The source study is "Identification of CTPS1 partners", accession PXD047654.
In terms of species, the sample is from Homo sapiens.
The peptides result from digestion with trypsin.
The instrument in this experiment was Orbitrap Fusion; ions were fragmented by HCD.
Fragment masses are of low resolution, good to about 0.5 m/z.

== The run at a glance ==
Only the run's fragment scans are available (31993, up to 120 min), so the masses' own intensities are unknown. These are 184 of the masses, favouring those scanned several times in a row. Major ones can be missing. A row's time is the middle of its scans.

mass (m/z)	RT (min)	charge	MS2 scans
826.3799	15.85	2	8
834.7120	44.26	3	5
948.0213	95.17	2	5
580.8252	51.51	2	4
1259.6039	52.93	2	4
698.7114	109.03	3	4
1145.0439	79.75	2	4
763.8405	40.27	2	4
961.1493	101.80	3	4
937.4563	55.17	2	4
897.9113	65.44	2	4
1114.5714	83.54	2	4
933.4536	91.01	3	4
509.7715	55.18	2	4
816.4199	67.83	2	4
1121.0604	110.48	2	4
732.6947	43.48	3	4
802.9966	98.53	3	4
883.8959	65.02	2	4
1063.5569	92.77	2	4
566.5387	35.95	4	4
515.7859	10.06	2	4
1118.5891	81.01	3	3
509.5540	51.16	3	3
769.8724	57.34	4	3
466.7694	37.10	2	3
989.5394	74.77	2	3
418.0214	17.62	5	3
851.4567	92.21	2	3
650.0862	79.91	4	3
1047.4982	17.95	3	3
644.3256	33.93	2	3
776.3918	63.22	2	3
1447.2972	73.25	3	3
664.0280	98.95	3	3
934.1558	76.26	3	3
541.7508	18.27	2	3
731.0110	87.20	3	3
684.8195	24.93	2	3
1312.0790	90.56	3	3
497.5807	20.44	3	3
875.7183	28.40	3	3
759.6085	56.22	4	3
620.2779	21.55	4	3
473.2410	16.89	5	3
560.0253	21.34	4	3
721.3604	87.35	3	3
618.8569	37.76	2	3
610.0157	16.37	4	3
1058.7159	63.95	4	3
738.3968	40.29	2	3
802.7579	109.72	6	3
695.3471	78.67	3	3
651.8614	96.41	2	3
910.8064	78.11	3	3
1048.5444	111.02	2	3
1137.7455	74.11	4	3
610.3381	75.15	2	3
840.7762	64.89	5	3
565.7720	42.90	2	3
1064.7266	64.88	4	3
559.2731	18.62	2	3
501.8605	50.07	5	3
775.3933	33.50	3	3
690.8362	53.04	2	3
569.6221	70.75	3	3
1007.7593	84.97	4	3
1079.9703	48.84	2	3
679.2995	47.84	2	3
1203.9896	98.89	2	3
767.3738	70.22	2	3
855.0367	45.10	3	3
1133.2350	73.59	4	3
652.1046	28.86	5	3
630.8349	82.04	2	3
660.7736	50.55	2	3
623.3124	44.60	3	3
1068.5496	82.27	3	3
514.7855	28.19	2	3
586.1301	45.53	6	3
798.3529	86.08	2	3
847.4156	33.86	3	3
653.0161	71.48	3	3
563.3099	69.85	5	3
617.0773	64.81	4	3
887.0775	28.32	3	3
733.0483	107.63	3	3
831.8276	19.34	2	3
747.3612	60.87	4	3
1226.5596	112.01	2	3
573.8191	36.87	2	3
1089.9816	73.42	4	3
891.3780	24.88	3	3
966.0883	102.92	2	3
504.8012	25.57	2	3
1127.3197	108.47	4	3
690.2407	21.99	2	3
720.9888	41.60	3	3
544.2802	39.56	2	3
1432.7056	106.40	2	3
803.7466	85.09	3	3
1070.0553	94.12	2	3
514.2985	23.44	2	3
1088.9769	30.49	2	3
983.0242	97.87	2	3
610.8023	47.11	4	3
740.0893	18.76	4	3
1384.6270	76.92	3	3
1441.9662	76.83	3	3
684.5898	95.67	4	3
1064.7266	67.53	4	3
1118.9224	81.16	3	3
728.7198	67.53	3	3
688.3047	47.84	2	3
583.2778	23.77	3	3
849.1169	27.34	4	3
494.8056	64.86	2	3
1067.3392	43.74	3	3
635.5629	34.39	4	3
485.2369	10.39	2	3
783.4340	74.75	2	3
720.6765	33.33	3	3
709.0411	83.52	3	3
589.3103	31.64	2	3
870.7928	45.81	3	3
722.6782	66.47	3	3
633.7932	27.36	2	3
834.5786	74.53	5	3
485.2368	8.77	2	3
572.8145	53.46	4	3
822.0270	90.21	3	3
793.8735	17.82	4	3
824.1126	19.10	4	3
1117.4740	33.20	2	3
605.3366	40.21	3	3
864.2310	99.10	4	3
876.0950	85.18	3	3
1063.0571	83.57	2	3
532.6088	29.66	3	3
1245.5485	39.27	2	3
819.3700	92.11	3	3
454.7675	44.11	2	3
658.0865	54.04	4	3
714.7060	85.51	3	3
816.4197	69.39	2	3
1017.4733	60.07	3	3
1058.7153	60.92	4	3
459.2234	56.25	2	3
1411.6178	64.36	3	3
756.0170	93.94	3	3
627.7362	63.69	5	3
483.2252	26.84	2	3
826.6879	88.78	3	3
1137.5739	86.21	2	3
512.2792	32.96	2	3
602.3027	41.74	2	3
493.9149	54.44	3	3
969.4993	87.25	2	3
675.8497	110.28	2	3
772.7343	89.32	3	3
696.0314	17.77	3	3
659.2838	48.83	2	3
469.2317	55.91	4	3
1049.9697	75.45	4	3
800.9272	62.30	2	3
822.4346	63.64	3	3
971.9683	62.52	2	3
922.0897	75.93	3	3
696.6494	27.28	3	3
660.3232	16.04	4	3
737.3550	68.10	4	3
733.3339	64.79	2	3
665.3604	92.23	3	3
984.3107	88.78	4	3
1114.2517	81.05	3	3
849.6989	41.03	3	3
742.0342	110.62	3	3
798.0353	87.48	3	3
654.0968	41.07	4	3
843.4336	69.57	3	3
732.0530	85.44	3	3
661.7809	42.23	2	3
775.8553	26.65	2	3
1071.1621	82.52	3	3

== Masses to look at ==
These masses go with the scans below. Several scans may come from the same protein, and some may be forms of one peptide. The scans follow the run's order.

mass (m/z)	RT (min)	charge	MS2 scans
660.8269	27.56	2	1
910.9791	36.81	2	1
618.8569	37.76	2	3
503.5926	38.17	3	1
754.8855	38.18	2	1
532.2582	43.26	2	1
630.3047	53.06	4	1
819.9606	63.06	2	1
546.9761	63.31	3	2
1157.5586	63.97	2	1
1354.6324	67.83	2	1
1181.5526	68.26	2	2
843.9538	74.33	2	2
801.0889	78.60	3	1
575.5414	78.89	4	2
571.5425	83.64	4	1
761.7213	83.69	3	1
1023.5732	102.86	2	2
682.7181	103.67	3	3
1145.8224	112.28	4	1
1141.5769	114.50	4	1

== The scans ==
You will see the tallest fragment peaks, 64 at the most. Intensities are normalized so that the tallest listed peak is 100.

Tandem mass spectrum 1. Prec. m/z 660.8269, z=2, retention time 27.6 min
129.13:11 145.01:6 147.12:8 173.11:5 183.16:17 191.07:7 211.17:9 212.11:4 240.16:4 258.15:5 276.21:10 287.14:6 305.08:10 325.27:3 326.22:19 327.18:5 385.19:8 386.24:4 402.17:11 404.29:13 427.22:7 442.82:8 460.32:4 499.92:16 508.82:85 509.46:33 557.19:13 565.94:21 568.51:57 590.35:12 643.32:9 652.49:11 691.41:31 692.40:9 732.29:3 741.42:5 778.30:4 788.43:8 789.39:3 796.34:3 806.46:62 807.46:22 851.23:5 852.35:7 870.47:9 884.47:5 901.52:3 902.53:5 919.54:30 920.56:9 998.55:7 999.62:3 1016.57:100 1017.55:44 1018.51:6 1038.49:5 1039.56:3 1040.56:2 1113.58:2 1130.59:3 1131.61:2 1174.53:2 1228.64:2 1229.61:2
Peak assignments:
y1 +K: 147.12
y2 +E: 276.21
y3 +K: 404.29
y5 +SV: 590.35
y6 +T: 691.41
y7 +D: 806.46
y8 +L: 919.54
y8++: 460.32
y9 +P: 1016.57
y9++: 508.82
y10 +N: 1130.59
y10++: 565.94
b2 +CS: 191.07
b3 +N: 305.08
b4 +P: 402.17
b11: 1174.53
y1-H2O: 129.13
y2-H2O: 258.15
y7-H2O: 788.43
y8-H2O: 901.52
y8-NH3: 902.53
y9-H2O: 998.55
y9-H2O++: 499.92
y10-NH3: 1113.58
b2-H2O: 173.11
b3-H2O: 287.14
b4-NH3: 385.19
y6 M+1: 692.40
y7 M+1: 807.46
y8 M+1: 920.56
y9 M+1: 1017.55
y10 M+1: 1131.61
Candidates, best first:
1. CSNPLDTSVKEK: almost certain
Source protein: CTP synthase 1 (CTPS1, P17812)

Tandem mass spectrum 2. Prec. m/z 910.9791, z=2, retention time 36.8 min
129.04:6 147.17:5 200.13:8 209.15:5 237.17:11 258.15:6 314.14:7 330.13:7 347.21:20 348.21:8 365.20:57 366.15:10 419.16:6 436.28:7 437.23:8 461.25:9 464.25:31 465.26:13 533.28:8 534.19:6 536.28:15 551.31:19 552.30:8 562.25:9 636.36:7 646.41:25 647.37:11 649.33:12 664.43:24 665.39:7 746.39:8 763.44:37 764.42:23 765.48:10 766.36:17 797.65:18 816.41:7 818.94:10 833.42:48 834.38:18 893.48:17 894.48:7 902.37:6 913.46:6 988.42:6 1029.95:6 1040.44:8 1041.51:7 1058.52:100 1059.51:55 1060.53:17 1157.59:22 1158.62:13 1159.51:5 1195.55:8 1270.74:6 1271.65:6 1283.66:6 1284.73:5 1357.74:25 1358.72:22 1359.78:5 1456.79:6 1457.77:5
Peak assignments:
y1 +K: 147.17
y4 +GEQ: 461.25
y5 +T: 562.25
y6 +S: 649.33
y8 +PS: 833.42
y10 +PQ: 1058.52
y11 +V: 1157.59
y12 +L: 1270.74
y13 +S: 1357.74
y14 +V: 1456.79
y15++ +H: 797.65
b3 +NIH: 365.20
b4 +V: 464.25
b5 +S: 551.31
b6 +L: 664.43
b7 +V: 763.44
b9 +PQ: 988.42
y1-H2O: 129.04
y2-NH3: 258.15
y8-NH3: 816.41
y10-H2O: 1040.44
b3-H2O: 347.21
b5-H2O: 533.28
b6-H2O: 646.41
b7-NH3: 746.39
a2: 200.13
a4: 436.28
a6: 636.36
b3 M+1: 366.15
b4 M+1: 465.26
b5 M+1: 552.30
b6 M+1: 665.39
b7 M+1: 764.42
y8 M+1: 834.38
y10 M+1: 1059.51
y11 M+1: 1158.62
y13 M+1: 1358.72
y14 M+1: 1457.77
Candidates, best first:
1. NIHVSLVPQPSSTGEQK: almost certain
Source protein: CTP synthase 1 (CTPS1, P17812)

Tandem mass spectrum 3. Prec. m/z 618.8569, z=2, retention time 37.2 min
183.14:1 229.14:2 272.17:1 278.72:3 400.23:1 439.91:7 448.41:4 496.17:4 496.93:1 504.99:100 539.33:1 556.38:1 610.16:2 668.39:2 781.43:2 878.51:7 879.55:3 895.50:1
Peak assignments:
y2 +PR: 272.17
y3 +Q: 400.23
y4 +R: 556.38
y7++ +PIE: 448.41
y8++ +L: 504.99
b2 +LD: 229.14
y7-NH3: 878.51
y7-NH3 M+1: 879.55
Candidates, best first:
1. LDLPIERQPR: almost certain
Source protein: CTP synthase 1 (CTPS1, P17812)

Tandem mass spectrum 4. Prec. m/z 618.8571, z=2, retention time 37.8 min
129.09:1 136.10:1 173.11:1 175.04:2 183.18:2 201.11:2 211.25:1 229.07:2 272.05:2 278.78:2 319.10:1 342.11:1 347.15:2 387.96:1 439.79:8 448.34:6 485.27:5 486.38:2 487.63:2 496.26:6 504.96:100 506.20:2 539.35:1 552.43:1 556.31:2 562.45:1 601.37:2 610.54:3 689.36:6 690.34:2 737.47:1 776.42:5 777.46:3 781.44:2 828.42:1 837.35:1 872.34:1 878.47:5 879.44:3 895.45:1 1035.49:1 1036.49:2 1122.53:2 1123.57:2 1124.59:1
The same precursor as scan 3. The peaks in common include scan 3's b2, y4, y7++ and y8++.
Peak assignments:
y1 +R: 175.04
y4 +RQP: 556.31
y7++ +PIE: 448.34
y8++ +L: 504.96
b2 +LD: 229.07
y7-NH3: 878.47
a2: 201.11
y7-NH3 M+1: 879.44
Candidates, best first:
1. LDLPIERQPR: almost certain
Source protein: CTP synthase 1 (CTPS1, P17812)

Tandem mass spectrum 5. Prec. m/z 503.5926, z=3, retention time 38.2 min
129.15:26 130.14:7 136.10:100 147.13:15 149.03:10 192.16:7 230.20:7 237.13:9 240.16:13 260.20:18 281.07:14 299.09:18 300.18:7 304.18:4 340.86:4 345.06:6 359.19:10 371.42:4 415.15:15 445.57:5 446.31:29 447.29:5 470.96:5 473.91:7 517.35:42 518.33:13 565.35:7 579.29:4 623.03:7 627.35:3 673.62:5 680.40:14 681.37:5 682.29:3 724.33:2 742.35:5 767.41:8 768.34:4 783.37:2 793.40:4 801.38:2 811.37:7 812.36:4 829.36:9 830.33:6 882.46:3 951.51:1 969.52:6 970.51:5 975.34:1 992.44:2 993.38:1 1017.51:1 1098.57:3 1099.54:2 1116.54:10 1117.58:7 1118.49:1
Peak assignments:
y1 +K: 147.13
y2 +I: 260.20
y3 +V: 359.19
y4 +S: 446.31
y5 +A: 517.35
y6 +Y: 680.40
y6++: 340.86
y7 +S: 767.41
y8 +D: 882.46
y9 +S: 969.52
y10 +F: 1116.54
y11++ +K: 623.03
b5: 627.35
b6 +D: 742.35
b7 +S: 829.36
b7++: 415.15
b8 +Y: 992.44
y1-H2O: 129.15
y10-H2O: 1098.57
b6-H2O: 724.33
b7-H2O: 811.37
a2: 237.13
immonium Y: 136.10
y4 M+1: 447.29
y5 M+1: 518.33
y6 M+1: 681.37
y7 M+1: 768.34
b7 M+1: 830.33
y9 M+1: 970.51
b8 M+1: 993.38
y10-H2O M+1: 1099.54
y10 M+1: 1117.58
Candidates, best first:
1. YTKFSDSYASVIK: almost certain
Source protein: CTP synthase 1 (CTPS1, P17812)

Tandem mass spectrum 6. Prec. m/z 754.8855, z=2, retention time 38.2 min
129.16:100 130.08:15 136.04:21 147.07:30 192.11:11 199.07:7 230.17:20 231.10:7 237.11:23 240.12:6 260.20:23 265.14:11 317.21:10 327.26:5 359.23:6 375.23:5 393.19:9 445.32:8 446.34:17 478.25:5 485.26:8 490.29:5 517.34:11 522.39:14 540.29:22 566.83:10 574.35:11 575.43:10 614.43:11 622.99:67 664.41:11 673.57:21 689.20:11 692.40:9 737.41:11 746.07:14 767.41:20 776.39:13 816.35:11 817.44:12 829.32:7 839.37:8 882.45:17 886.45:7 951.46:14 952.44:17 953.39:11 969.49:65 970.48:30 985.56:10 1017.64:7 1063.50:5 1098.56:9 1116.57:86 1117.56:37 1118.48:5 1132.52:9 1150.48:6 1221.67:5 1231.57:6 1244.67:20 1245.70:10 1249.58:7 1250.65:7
Same neutral mass as scan 5, at another charge and at about the same time. Recurring here: that scan's y3, y4, y5, y7, y8, y9, y10 and y11++.
Peak assignments:
y1 +K: 147.07
y2 +I: 260.20
y3 +V: 359.23
y4 +S: 446.34
y5 +A: 517.34
y7 +SY: 767.41
y8 +D: 882.45
y9 +S: 969.49
y9++: 485.26
y10 +F: 1116.57
y11 +K: 1244.67
y11++: 622.99
y12++ +T: 673.57
b2 +YT: 265.14
b3 +K: 393.19
b4 +F: 540.29
b7 +SDS: 829.32
b9 +YA: 1063.50
b10 +S: 1150.48
b11 +V: 1249.58
y1-H2O: 129.16
y9-H2O: 951.46
y9-NH3: 952.44
y10-H2O: 1098.56
b3-H2O: 375.23
b4-H2O: 522.39
b10-H2O: 1132.52
b11-H2O: 1231.57
a2: 237.11
a11: 1221.67
prec-H2O++: 746.07
y9-NH3 M+1: 953.39
y9 M+1: 970.48
y10 M+1: 1117.56
y11 M+1: 1245.70
Candidates, best first:
1. YTKFSDSYASVIK: almost certain
Source protein: CTP synthase 1 (CTPS1, P17812)

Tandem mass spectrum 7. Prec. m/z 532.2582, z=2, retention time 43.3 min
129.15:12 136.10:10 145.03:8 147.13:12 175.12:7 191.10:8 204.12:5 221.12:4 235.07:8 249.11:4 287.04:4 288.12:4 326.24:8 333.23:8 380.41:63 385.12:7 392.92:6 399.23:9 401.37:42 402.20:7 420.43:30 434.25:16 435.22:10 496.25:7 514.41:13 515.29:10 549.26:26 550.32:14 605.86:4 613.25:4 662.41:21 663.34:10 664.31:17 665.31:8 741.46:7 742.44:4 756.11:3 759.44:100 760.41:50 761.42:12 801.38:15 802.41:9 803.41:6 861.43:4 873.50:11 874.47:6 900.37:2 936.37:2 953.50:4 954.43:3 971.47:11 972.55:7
Against scan 1, this peptide measures about 257.14 Da lighter. Shared peaks include scan 1's b2, b4 and y1. Shifted by that mass: scan 1's y5 to 333.23 (y3 here), y6 to 434.25 (y4 here), y7 to 549.26 (y5 here), y8 to 662.41 (y6 here), y9 to 759.44 (y7 here).
Peak assignments:
y1 +K: 147.13
y3 +SV: 333.23
y4 +T: 434.25
y5 +D: 549.26
y6 +L: 662.41
y7 +P: 759.44
y7++: 380.41
y8 +N: 873.50
b2 +CS: 191.10
b4 +NP: 402.20
b5 +L: 515.29
y1-H2O: 129.15
y7-H2O: 741.46
b3-H2O: 287.04
b4-NH3: 385.12
b6-NH3: 613.25
b8-NH3: 801.38
b9-NH3: 900.37
y6 M+1: 663.34
y7 M+1: 760.41
b8-NH3 M+1: 802.41
y8 M+1: 874.47
Candidates, best first:
1. CSNPLDTSVK: almost certain
Source protein: CTP synthase 1 (CTPS1, P17812)

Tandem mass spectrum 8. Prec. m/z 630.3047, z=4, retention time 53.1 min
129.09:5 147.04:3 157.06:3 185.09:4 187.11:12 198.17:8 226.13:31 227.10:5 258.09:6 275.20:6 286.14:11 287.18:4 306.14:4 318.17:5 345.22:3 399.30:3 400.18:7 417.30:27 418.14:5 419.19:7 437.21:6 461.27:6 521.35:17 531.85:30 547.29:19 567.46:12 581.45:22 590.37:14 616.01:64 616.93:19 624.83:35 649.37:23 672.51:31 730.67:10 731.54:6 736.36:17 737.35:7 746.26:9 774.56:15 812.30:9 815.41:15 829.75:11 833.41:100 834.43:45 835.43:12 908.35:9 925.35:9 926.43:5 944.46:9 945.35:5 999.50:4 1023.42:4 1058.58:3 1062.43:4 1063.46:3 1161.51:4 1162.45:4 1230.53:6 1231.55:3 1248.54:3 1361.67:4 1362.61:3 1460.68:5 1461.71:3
Against scan 2, the neutral mass is about 697.25 Da heavier. The peaks in common include scan 2's y1, y4, y6, y8 and y10. Moved by the same mass: scan 2's b3 to 1062.43 (b8 here), b4 to 1161.51 (b9 here), b5 to 1248.54 (b10 here), b6 to 1361.67 (b11 here), b7 to 1460.68 (b12 here).
Peak assignments:
y1 +K: 147.04
y2 +Q: 275.20
y4 +GE: 461.27
y6 +ST: 649.37
y7 +S: 736.36
y8 +P: 833.41
y8++: 417.30
y10 +PQ: 1058.58
b2 +RE: 286.14
b3 +N: 400.18
b4 +F: 547.29
b6 +C[Trioxidation]N: 812.30
b7 +I: 925.35
b8 +H: 1062.43
b8++: 531.85
b9 +V: 1161.51
b9++: 581.45
b10 +S: 1248.54
b10++: 624.83
b11 +L: 1361.67
b12 +V: 1460.68
b12++: 730.67
y8-H2O: 815.41
y9-NH3: 944.46
b7-NH3: 908.35
b10-H2O: 1230.53
b10-H2O++: 616.01
b11-H2O++: 672.51
y7 M+1: 737.35
y8 M+1: 834.43
y9-NH3 M+1: 945.35
b9 M+1: 1162.45
b11 M+1: 1362.61
b12 M+1: 1461.71
Candidates, best first:
1. RENFC[Trioxidation]NIHVSLVPQPSSTGEQK: highly likely
Source protein: CTP synthase 1 (CTPS1, P17812)

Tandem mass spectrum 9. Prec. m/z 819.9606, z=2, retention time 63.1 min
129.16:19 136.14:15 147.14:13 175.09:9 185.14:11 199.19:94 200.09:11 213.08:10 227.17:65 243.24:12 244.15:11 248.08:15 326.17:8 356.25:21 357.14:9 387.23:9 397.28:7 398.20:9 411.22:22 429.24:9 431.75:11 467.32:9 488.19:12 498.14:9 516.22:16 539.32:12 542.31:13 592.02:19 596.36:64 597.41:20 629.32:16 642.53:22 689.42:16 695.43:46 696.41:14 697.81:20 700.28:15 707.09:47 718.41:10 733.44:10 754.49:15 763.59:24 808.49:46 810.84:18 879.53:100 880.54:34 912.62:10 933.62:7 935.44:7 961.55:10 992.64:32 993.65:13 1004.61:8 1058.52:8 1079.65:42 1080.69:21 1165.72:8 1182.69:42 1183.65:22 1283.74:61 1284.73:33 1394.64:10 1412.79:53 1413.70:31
Peak assignments:
y1 +K: 147.14
y2 +T: 248.08
y3 +Y: 411.22
y4 +K: 539.32
y5 +G: 596.36
y6 +V: 695.43
y7 +L: 808.49
y8 +A: 879.53
y9 +I: 992.64
y10 +S: 1079.65
y11 +C: 1182.69
y11++: 592.02
y12 +T: 1283.74
y12++: 642.53
y13 +E: 1412.79
y13++: 707.09
y14++ +L: 763.59
b2 +LL: 227.17
b3 +E: 356.25
y1-H2O: 129.16
y11-NH3: 1165.72
b5-H2O: 542.31
b6-H2O: 629.32
a2: 199.19
a4: 429.24
prec-H2O++: 810.84
immonium Y: 136.14
y5 M+1: 597.41
y6 M+1: 696.41
y8 M+1: 880.54
y9 M+1: 993.65
y10 M+1: 1080.69
y11 M+1: 1183.65
y12 M+1: 1284.73
y13 M+1: 1413.70
Candidates, best first:
1. LLETCSIALVGKYTK: almost certain
Source protein: CTP synthase 1 (CTPS1, P17812)

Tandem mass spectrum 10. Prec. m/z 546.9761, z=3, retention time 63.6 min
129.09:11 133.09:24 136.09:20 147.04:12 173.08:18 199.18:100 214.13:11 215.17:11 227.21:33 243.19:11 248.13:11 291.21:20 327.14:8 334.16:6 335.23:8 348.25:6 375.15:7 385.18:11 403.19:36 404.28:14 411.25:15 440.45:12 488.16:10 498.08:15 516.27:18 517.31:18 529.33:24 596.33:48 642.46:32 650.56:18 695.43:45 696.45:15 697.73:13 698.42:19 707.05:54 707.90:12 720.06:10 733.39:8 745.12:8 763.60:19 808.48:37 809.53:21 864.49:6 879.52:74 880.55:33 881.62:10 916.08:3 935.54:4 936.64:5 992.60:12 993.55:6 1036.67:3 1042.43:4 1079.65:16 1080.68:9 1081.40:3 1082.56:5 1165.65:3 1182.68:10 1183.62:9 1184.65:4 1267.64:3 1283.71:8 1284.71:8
The same neutral mass as scan 9, in a different charge state. Shared peaks include scan 9's y8, y9, y10, y11, y12, y12++, y13++ and y14++.
Peak assignments:
y1 +K: 147.04
y2 +T: 248.13
y3 +Y: 411.25
y5 +GK: 596.33
y6 +V: 695.43
y6++: 348.25
y7 +L: 808.48
y8 +A: 879.52
y8++: 440.45
y9 +I: 992.60
y10 +S: 1079.65
y11 +C: 1182.68
y12 +T: 1283.71
y12++: 642.46
y13++ +E: 707.05
y14++ +L: 763.60
b2 +LL: 227.21
y1-H2O: 129.09
y11-NH3: 1165.65
b11-H2O: 1082.56
a2: 199.18
immonium Y: 136.09
y7 M+1: 809.53
y8 M+1: 880.55
y9 M+1: 993.55
y10 M+1: 1080.68
y11 M+1: 1183.62
y12 M+1: 1284.71
Candidates, best first:
1. LLETCSIALVGKYTK: almost certain
Source protein: CTP synthase 1 (CTPS1, P17812)

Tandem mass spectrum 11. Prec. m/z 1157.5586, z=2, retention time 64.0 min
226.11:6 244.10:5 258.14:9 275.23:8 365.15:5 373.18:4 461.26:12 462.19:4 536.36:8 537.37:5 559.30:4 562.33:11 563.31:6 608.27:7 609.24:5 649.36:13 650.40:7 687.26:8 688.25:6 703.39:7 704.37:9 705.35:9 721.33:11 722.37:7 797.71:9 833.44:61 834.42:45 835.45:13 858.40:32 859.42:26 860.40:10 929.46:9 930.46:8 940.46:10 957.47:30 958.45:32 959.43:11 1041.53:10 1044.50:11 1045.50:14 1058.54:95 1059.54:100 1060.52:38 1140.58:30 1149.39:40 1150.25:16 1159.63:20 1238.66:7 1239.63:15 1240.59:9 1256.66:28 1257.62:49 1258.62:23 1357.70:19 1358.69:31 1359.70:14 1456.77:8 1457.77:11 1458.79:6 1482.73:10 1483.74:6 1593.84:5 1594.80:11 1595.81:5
Relative to scan 2, the neutral mass is about 493.16 Da heavier. The peaks in common include scan 2's y4, y5, y6, y8, y10, y13, y14 and y15++. Moved by the same mass: scan 2's b3 to 858.40 (b7 here), b4 to 957.47 (b8 here), b5 to 1044.50 (b9 here), b7 to 1256.66 (b11 here).
Peak assignments:
y2 +QK: 275.23
y4 +GE: 461.26
y5 +T: 562.33
y6 +S: 649.36
y8 +PS: 833.44
y10 +PQ: 1058.54
y13 +SLV: 1357.70
y14 +V: 1456.77
y15 +H: 1593.84
y15++: 797.71
b2 +EN: 244.10
b5 +FCN: 608.27
b6 +I: 721.33
b7 +H: 858.40
b8 +V: 957.47
b9 +S: 1044.50
b11 +LV: 1256.66
y2-NH3: 258.14
y10-NH3: 1041.53
b2-H2O: 226.11
b3-H2O: 373.18
b6-H2O: 703.39
b6-NH3: 704.37
b8-NH3: 940.46
b11-H2O: 1238.66
b11-NH3: 1239.63
a8: 929.46
b10-NH3 or y11-NH3: 1140.58
y4 M+1: 462.19
y6 M+1: 650.40
b11-NH3 M+1: 1240.59
Candidates, best first:
1. ENFCNIHVSLVPQPSSTGEQK: almost certain
Source protein: CTP synthase 1 (CTPS1, P17812)

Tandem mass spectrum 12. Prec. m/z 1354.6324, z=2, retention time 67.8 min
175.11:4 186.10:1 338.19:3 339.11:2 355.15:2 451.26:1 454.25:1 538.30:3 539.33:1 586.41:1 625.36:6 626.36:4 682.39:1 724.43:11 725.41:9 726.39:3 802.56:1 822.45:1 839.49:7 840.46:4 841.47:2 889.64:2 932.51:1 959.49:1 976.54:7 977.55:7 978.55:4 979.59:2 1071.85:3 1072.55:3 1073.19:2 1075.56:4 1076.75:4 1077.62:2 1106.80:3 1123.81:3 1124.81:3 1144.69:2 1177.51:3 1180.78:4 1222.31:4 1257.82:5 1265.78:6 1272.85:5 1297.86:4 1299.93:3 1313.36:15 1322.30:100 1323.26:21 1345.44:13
Peak assignments:
y1 +R: 175.11
y2 +Y: 338.19
y3 +I: 451.26
y4 +S: 538.30
y5 +S: 625.36
y6 +V: 724.43
y7 +D: 839.49
y8 +H: 976.54
y9 +V: 1075.56
y7-NH3: 822.45
y8-NH3: 959.49
prec-H2O++: 1345.44
y7 M+1: 840.46
Candidates, best first:
1. ISM[Oxidation]FCHVEPEQ[Deamidated]VICVHDVSSIYR: about even
2. ISM[Oxidation]FCHVEPEQVICVHDVSSIYR picked at isotope +1: less likely
Source protein: CTP synthase 1 (CTPS1, P17812)

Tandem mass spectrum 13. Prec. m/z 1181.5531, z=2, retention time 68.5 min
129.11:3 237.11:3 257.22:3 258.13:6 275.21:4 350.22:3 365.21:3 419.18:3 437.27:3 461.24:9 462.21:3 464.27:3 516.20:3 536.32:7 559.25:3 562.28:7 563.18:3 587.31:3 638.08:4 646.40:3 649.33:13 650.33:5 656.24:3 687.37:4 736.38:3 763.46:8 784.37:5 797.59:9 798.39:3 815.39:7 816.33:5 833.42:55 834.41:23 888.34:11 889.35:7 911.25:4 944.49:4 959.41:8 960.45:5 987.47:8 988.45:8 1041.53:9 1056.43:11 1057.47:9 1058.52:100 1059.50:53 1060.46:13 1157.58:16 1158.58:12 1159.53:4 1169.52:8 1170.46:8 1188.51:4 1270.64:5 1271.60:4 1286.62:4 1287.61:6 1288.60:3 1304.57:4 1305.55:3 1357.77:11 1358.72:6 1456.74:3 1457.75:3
Compared with scan 11, this peptide measures about 47.99 Da heavier. The peaks in common include scan 11's y4, y5, y6, y8, y10, y13, y14 and y15++. Moved by the same mass: scan 11's b5 to 656.24, b11 to 1304.57.
Peak assignments:
y2 +QK: 275.21
y4 +GE: 461.24
y5 +T: 562.28
y6 +S: 649.33
y7 +S: 736.38
y8 +P: 833.42
y10 +PQ: 1058.52
y11 +V: 1157.58
y12 +L: 1270.64
y13 +S: 1357.77
y14 +V: 1456.74
y15++ +H: 797.59
b5: 656.24
b11: 1304.57
y1-H2O: 129.11
y2-H2O: 257.22
y2-NH3: 258.13
y8-H2O: 815.39
y9-NH3: 944.49
y10-NH3: 1041.53
b7-H2O: 888.34
b8-H2O: 987.47
b10-NH3: 1188.51
b11-H2O: 1286.62
b11-NH3: 1287.61
y4 M+1: 462.21
y5 M+1: 563.18
y6 M+1: 650.33
y8 M+1: 834.41
y10 M+1: 1059.50
y11 M+1: 1158.58
y12 M+1: 1271.60
b11-NH3 M+1: 1288.60
b11 M+1: 1305.55
y13 M+1: 1358.72
y14 M+1: 1457.75
Candidates, best first:
1. ENFC[Trioxidation]NIHVSLVPQPSSTGEQK: highly likely
Source protein: CTP synthase 1 (CTPS1, P17812)

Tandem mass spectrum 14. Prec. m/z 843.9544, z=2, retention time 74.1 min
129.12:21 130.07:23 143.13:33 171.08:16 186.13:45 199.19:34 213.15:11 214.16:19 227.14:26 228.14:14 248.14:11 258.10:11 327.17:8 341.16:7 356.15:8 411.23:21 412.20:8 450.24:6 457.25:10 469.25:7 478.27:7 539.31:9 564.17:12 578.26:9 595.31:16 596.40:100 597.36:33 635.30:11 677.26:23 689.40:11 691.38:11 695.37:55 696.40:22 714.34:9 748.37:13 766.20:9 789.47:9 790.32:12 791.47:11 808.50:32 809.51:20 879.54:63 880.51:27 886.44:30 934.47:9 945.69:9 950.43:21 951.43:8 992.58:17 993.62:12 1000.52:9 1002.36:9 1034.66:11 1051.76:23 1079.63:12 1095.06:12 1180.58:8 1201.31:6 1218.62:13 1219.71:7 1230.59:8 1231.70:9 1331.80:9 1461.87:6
Relative to scan 9, the neutral mass is about 47.99 Da heavier. The peaks in common include that scan's y3, y4, y5, y6, y7, y8, y9 and y10. Moved by the same mass: that scan's y11 to 1230.59, y12 to 1331.80.
Peak assignments:
y2 +TK: 248.14
y3 +Y: 411.23
y4 +K: 539.31
y5 +G: 596.40
y6 +V: 695.37
y7 +L: 808.50
y8 +A: 879.54
y9 +I: 992.58
y10 +S: 1079.63
y11 +C[Trioxidation]: 1230.59
y12 +T: 1331.80
b2 +LL: 227.14
b3 +E: 356.15
b4 +T: 457.25
y1-H2O: 129.12
y1-NH3: 130.07
y5-H2O: 578.26
b6-H2O: 677.26
b7-H2O: 790.32
a2: 199.19
y3 M+1: 412.20
y5 M+1: 597.36
y6 M+1: 696.40
y7 M+1: 809.51
y8 M+1: 880.51
y9 M+1: 993.62
Candidates, best first:
1. LLETC[Trioxidation]SIALVGKYTK: highly likely
Source protein: CTP synthase 1 (CTPS1, P17812)

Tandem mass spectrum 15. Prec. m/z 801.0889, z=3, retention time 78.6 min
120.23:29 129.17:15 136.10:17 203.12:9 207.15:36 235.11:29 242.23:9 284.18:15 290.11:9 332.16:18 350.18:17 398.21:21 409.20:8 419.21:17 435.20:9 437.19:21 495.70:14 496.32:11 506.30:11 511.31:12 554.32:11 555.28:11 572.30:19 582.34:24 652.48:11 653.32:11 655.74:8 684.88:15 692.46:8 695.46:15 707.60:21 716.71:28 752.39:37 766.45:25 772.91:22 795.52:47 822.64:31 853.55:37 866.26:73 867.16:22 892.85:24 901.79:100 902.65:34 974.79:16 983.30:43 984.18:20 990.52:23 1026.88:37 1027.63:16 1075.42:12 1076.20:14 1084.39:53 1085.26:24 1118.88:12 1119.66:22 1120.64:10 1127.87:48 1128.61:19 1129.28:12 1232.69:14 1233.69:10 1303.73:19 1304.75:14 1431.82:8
Peak assignments:
y2 +HK: 284.18
y3 +N: 398.21
y4 +I: 511.31
y5 +A: 582.34
y6 +L: 695.46
y7 +A: 766.45
y8 +S: 853.55
y9 +H: 990.52
y10 +E: 1119.66
y11 +L: 1232.69
y12 +A: 1303.73
y12++: 652.48
y13 +K: 1431.82
y13++: 716.71
y14++ +I: 772.91
y15++ +V: 822.64
y16++ +S: 866.26
y17++ +A: 901.79
y18++ +Y: 983.30
y18+++: 655.74
y19++ +S: 1026.88
y19+++: 684.88
y20++ +D: 1084.39
y21++ +S: 1127.87
b2 +FS: 235.11
b3 +D: 350.18
b4 +S: 437.19
y1-H2O: 129.17
y13-H2O++: 707.60
b3-H2O: 332.16
b4-H2O: 419.21
a2: 207.15
a4: 409.20
y21+++ or b21+++: 752.39
immonium Y: 136.10
y10 M+1: 1120.64
y11 M+1: 1233.69
y12 M+1: 1304.75
Candidates, best first:
1. FSDSYASVIKALEHSALAINHK: almost certain
Source protein: CTP synthase 1 (CTPS1, P17812)

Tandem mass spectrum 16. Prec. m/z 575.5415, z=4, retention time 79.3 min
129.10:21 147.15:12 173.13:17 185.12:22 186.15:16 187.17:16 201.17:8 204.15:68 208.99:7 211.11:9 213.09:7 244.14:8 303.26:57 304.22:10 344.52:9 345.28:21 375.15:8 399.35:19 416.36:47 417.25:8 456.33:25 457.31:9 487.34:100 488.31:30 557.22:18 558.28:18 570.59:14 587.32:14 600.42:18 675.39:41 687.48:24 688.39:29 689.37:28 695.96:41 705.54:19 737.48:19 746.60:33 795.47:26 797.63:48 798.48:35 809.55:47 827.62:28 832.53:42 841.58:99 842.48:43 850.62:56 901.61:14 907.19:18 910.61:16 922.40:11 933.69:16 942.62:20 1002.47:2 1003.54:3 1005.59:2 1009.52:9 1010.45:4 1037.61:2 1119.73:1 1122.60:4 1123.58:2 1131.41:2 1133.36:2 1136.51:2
Peak assignments:
y1 +K: 147.15
y2 +G: 204.15
y3 +V: 303.26
y4 +L: 416.36
y4++: 208.99
y5 +A: 487.34
y5++: 244.14
y6 +I: 600.42
y7 +S: 687.48
y7++: 344.52
y18+++: 675.39
b14++: 850.62
b15++ +I: 907.19
b16++ +A: 942.62
y1-H2O: 129.10
y2-NH3: 187.17
y4-NH3: 399.35
y10-H2O: 1002.47
b11-H2O++: 695.96
b12-H2O++: 746.60
b16-H2O++: 933.69
y4 M+1: 417.25
y5 M+1: 488.31
Candidates, best first:
1. EM[Oxidation]ADRYDRLLETCSIALVGK: highly likely
Source protein: CTP synthase 1 (CTPS1, P17812)

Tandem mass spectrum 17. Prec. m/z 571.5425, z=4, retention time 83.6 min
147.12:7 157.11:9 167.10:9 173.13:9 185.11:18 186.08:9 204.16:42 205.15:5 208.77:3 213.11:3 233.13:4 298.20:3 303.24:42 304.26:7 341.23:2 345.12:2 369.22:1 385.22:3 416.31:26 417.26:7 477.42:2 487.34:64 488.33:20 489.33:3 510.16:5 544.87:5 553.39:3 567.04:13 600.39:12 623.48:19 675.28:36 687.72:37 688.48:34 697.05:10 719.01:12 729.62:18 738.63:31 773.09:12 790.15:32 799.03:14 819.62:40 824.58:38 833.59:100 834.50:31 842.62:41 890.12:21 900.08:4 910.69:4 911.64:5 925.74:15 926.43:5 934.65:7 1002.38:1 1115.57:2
Relative to scan 16, this peptide measures about 16.00 Da lighter. The peaks in common include that scan's y1, y2, y3, y4, y4++, y5, y6 and y18+++. Moved by the same mass, divided by the ion's charge: scan 16's b14++ to 842.62, b16++ to 934.65.
Peak assignments:
y1 +K: 147.12
y2 +G: 204.16
y3 +V: 303.24
y4 +L: 416.31
y4++: 208.77
y5 +A: 487.34
y6 +I: 600.39
y18+++: 675.28
y19+++ +M: 719.01
b11++: 697.05
b13++ +TC: 799.03
b14++ +S: 842.62
b16++ +IA: 934.65
b14-H2O++: 833.59
b15-H2O++: 890.12
b16-H2O++: 925.74
a2: 233.13
b10-H2O++ or b16+++: 623.48
y4 M+1: 417.26
y5 M+1: 488.33
Candidates, best first:
1. EMADRYDRLLETCSIALVGK: almost certain
Source protein: CTP synthase 1 (CTPS1, P17812)

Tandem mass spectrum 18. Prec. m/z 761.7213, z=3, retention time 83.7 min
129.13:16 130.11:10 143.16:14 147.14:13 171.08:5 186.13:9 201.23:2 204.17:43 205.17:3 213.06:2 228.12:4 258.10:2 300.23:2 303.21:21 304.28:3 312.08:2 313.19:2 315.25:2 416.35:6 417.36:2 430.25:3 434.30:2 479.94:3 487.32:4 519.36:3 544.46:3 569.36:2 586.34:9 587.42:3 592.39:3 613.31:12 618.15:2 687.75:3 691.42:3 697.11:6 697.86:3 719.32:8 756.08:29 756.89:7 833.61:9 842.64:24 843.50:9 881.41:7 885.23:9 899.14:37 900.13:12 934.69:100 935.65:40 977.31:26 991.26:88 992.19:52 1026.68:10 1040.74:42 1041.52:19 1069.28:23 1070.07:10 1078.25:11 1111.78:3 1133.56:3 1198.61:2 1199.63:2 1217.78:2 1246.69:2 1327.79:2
The same neutral mass as scan 17, at another charge and at about the same time. Recurring here: scan 17's b11++, b14++, b16++, y1, y2, y3, y4 and y5.
Peak assignments:
y1 +K: 147.14
y2 +G: 204.17
y3 +V: 303.21
y4 +L: 416.35
y5 +A: 487.32
y12: 1246.69
y16+++: 613.31
b7: 881.41
b8++ +R: 519.36
b11++ +LLE: 697.11
b14++ +TCS: 842.64
b15++ +I: 899.14
b16++ +A: 934.69
b17++ +L: 991.26
b18++ +V: 1040.74
b19++ +G: 1069.28
y1-H2O: 129.13
y2-H2O: 186.13
b5-NH3: 586.34
b14-H2O++: 833.61
prec-H2O+++: 756.08
b5-NH3 M+1: 587.42
Candidates, best first:
1. EMADRYDRLLETCSIALVGK: almost certain
Source protein: CTP synthase 1 (CTPS1, P17812)

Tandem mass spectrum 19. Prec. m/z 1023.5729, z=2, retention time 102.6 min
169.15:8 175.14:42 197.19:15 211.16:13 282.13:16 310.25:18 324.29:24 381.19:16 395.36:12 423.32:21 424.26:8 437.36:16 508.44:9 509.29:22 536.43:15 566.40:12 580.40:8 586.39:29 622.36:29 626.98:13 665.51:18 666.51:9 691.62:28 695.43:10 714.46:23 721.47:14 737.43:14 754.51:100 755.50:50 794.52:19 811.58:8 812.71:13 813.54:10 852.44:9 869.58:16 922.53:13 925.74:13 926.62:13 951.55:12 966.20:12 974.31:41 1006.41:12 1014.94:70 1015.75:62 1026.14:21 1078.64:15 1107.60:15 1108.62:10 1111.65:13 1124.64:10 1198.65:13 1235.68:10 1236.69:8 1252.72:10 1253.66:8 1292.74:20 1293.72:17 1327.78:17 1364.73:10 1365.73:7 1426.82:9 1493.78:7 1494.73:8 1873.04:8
Peak assignments:
y1 +R: 175.14
y5: 754.51
y6 +D: 869.58
y9 +GVV: 1124.64
y10 +Q: 1252.72
y10++: 626.98
y11++ +E: 691.62
y13++ +LE: 812.71
y15++ +LL: 925.74
y16++ +P: 974.31
b2 +VP: 197.19
b3 +L: 310.25
b4 +L: 423.32
b5 +L: 536.43
b6 +E: 665.51
b7 +E: 794.52
b8 +Q: 922.53
b10 +GV: 1078.64
b12 +VD: 1292.74
y5-NH3: 737.43
y6-NH3: 852.44
y9-NH3: 1107.60
y10-NH3: 1235.68
y11-NH3: 1364.73
y12-NH3: 1493.78
a2: 169.15
a3: 282.13
a4: 395.36
a5: 508.44
y7-NH3 or a9: 951.55
prec-H2O++: 1014.94
b4 M+1: 424.26
b6 M+1: 666.51
y5 M+1: 755.50
y9-NH3 M+1: 1108.62
y10-NH3 M+1: 1236.69
y10 M+1: 1253.66
b12 M+1: 1293.72
y11-NH3 M+1: 1365.73
y12-NH3 M+1: 1494.73
Candidates, best first:
1. VPLLLEEQGVVDYFLRR: almost certain
Source protein: CTP synthase 1 (CTPS1, P17812)

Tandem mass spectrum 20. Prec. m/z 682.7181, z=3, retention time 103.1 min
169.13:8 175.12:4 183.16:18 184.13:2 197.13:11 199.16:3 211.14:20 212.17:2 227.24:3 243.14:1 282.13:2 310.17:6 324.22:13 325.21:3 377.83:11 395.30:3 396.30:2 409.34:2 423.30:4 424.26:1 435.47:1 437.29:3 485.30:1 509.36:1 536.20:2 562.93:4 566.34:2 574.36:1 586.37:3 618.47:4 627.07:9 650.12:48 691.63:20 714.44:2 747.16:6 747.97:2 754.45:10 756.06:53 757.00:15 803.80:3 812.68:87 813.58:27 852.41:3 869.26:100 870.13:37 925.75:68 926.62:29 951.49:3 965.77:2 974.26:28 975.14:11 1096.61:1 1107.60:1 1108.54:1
The same neutral mass as scan 19, in a different charge state. Shared peaks include that scan's b4, y1, y5, y10++, y11++, y13++, y15++ and y16++.
Peak assignments:
y1 +R: 175.12
y5: 754.45
y5++: 377.83
y9++: 562.93
y10++ +Q: 627.07
y11++ +E: 691.63
y12++ +E: 756.06
y13++ +L: 812.68
y14++ +L: 869.26
y15++ +L: 925.75
y16++ +P: 974.26
y16+++: 650.12
b2 +VP: 197.13
b3 +L: 310.17
b4 +L: 423.30
y6-NH3: 852.41
y7-NH3: 951.49
a2: 169.13
a4: 395.30
b4 M+1: 424.26
Candidates, best first:
1. VPLLLEEQGVVDYFLRR: almost certain
Source protein: CTP synthase 1 (CTPS1, P17812)

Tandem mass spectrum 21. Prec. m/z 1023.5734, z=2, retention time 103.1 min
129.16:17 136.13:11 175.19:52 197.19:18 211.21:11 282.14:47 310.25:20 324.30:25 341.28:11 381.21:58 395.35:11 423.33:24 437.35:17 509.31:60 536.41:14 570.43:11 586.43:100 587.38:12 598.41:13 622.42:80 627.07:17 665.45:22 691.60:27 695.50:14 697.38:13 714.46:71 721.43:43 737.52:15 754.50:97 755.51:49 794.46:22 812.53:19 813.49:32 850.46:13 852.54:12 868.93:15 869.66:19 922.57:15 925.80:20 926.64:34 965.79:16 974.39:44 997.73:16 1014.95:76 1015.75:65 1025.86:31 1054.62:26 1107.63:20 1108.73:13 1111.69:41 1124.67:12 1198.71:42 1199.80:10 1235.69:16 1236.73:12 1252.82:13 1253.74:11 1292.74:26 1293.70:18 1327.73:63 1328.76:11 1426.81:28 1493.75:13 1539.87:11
The same neutral mass as scan 20, at another charge and at about the same time. The peaks in common include that scan's y1, y5, y10++, y11++, y13++, y14++, y15++ and y16++.
Peak assignments:
y1 +R: 175.19
y5: 754.50
y6 +D: 869.66
y9 +GVV: 1124.67
y10 +Q: 1252.82
y10++: 627.07
y11++ +E: 691.60
y13++ +LE: 812.53
y14++ +L: 868.93
y15++ +L: 925.80
y16++ +P: 974.39
b2 +VP: 197.19
b3 +L: 310.25
b4 +L: 423.33
b5 +L: 536.41
b6 +E: 665.45
b7 +E: 794.46
b8 +Q: 922.57
b12: 1292.74
y5-NH3: 737.52
y6-NH3: 852.54
y9-NH3: 1107.63
y10-NH3: 1235.69
y12-NH3: 1493.75
a3: 282.14
a4: 395.35
prec-H2O++: 1014.95
immonium Y: 136.13
y5 M+1: 755.51
y9-NH3 M+1: 1108.73
y10-NH3 M+1: 1236.73
y10 M+1: 1253.74
b12 M+1: 1293.70
Candidates, best first:
1. VPLLLEEQGVVDYFLRR: almost certain
Source protein: CTP synthase 1 (CTPS1, P17812)

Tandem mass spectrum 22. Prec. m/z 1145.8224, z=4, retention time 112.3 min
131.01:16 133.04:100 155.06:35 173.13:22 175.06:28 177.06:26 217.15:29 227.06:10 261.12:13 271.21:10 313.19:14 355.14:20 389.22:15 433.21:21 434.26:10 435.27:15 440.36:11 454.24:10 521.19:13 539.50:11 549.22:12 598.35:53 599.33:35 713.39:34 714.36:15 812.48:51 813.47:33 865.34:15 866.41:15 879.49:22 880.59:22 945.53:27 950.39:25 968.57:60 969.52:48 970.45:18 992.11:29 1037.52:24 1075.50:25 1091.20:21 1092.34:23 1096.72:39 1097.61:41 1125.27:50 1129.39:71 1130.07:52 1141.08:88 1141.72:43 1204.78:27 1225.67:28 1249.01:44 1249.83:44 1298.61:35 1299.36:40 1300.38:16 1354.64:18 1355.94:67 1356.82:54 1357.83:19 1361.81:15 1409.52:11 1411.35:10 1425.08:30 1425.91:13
Peak assignments:
y1 +R: 175.06
y3 +FL: 435.27
y4 +Y: 598.35
y5 +D: 713.39
y6 +V: 812.48
y8 +GV: 968.57
y9 +Q: 1096.72
y10 +E: 1225.67
y11 +E: 1354.64
y21++: 1249.01
y22++ +V: 1298.61
y23++ +D: 1355.94
b20++: 1129.39
y2-NH3: 271.21
a2: 173.13
y16++ or b8-H2O: 945.53
prec-H2O++++: 1141.08
y5 M+1: 714.36
y6 M+1: 813.47
Candidates, best first:
1. ISM[Oxidation]FCHVEPEQ[Deamidated]VICVHDVSSIYRVPLLLEEQGVVDYFLR picked at isotope +1: about even
2. ISM[Oxidation]FCHVEPEQVICVHDVSSIYRVPLLLEEQGVVDYFLR picked at isotope +2: less likely
3. ISM[Oxidation]FCHVEPEQVICVHDVSSIYRVPLLLEEQ[Deamidated]GVVDYFLR picked at isotope +1: less likely
Source protein: CTP synthase 1 (CTPS1, P17812)

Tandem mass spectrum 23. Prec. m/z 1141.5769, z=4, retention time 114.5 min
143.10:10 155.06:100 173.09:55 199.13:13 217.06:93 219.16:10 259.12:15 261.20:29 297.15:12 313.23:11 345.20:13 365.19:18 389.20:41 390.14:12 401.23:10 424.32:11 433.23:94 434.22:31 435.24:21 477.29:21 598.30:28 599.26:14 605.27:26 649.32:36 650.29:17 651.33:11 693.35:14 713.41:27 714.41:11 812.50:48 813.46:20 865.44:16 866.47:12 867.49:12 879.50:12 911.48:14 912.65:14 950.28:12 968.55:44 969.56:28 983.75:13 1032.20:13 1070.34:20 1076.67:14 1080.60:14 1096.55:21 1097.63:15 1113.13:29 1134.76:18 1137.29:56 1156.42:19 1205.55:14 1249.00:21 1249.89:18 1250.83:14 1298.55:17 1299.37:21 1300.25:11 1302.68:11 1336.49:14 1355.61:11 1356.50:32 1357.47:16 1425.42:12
Peak assignments:
y3 +FLR: 435.24
y4 +Y: 598.30
y5 +D: 713.41
y6 +V: 812.50
y7 +V: 911.48
y8 +G: 968.55
y9 +Q[Deamidated]: 1097.63
y11 +EE: 1355.61
y20++: 1205.55
y23++ +DVS: 1356.50
y24+++ +H: 950.28
y9-NH3: 1080.60
a2: 173.09
prec-H2O++++: 1137.29
y4 M+1: 599.26
y5 M+1: 714.41
y6 M+1: 813.46
y8 M+1: 969.56
Candidates, best first:
1. ISMFCHVEPEQVICVHDVSSIYRVPLLLEEQ[Deamidated]GVVDYFLR: about even
2. ISMFCHVEPEQVICVHDVSSIYRVPLLLEEQGVVDYFLR picked at isotope +1: less likely
Source protein: CTP synthase 1 (CTPS1, P17812), if the peptide is right

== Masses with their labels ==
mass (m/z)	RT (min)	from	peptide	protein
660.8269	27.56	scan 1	CSNPLDTSVKEK	CTPS1
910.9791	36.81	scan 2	NIHVSLVPQPSSTGEQK	CTPS1
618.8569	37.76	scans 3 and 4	LDLPIERQPR	CTPS1
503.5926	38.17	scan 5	YTKFSDSYASVIK	CTPS1
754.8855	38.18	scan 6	YTKFSDSYASVIK	CTPS1
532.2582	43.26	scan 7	CSNPLDTSVK	CTPS1
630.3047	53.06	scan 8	RENFC[Trioxidation]NIHVSLVPQPSSTGEQK	CTPS1
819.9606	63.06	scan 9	LLETCSIALVGKYTK	CTPS1
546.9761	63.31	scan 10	LLETCSIALVGKYTK	CTPS1
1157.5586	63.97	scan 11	ENFCNIHVSLVPQPSSTGEQK	CTPS1
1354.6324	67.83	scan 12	ISM[Oxidation]FCHVEPEQ[Deamidated]VICVHDVSSIYR (uncertain)	CTPS1
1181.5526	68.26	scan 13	ENFC[Trioxidation]NIHVSLVPQPSSTGEQK	CTPS1
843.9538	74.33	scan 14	LLETC[Trioxidation]SIALVGKYTK	CTPS1
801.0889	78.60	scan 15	FSDSYASVIKALEHSALAINHK	CTPS1
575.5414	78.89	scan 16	EM[Oxidation]ADRYDRLLETCSIALVGK	CTPS1
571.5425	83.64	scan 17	EMADRYDRLLETCSIALVGK	CTPS1
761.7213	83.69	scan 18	EMADRYDRLLETCSIALVGK	CTPS1
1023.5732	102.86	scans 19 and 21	VPLLLEEQGVVDYFLRR	CTPS1
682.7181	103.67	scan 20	VPLLLEEQGVVDYFLRR	CTPS1
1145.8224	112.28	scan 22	ISM[Oxidation]FCHVEPEQ[Deamidated]VICVHDVSSIYRVPLLLEEQGVVDYFLR picked at isotope +1 (uncertain)	CTPS1
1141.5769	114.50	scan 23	ISMFCHVEPEQVICVHDVSSIYRVPLLLEEQ[Deamidated]GVVDYFLR (uncertain)	CTPS1, if the peptide is right

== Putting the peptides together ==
- Scans 1, 2, 3, 4, 5, 6, 7, 8, 9, 10, 11, 12, 13, 14, 15, 16, 17, 18, 19, 20, 21 and 22: 13 peptides of CTP synthase 1 (CTPS1, P17812). These scans cover residues 172-193, 218-279 and 287-331 of its 591 residues. Scan 23 may belong here too.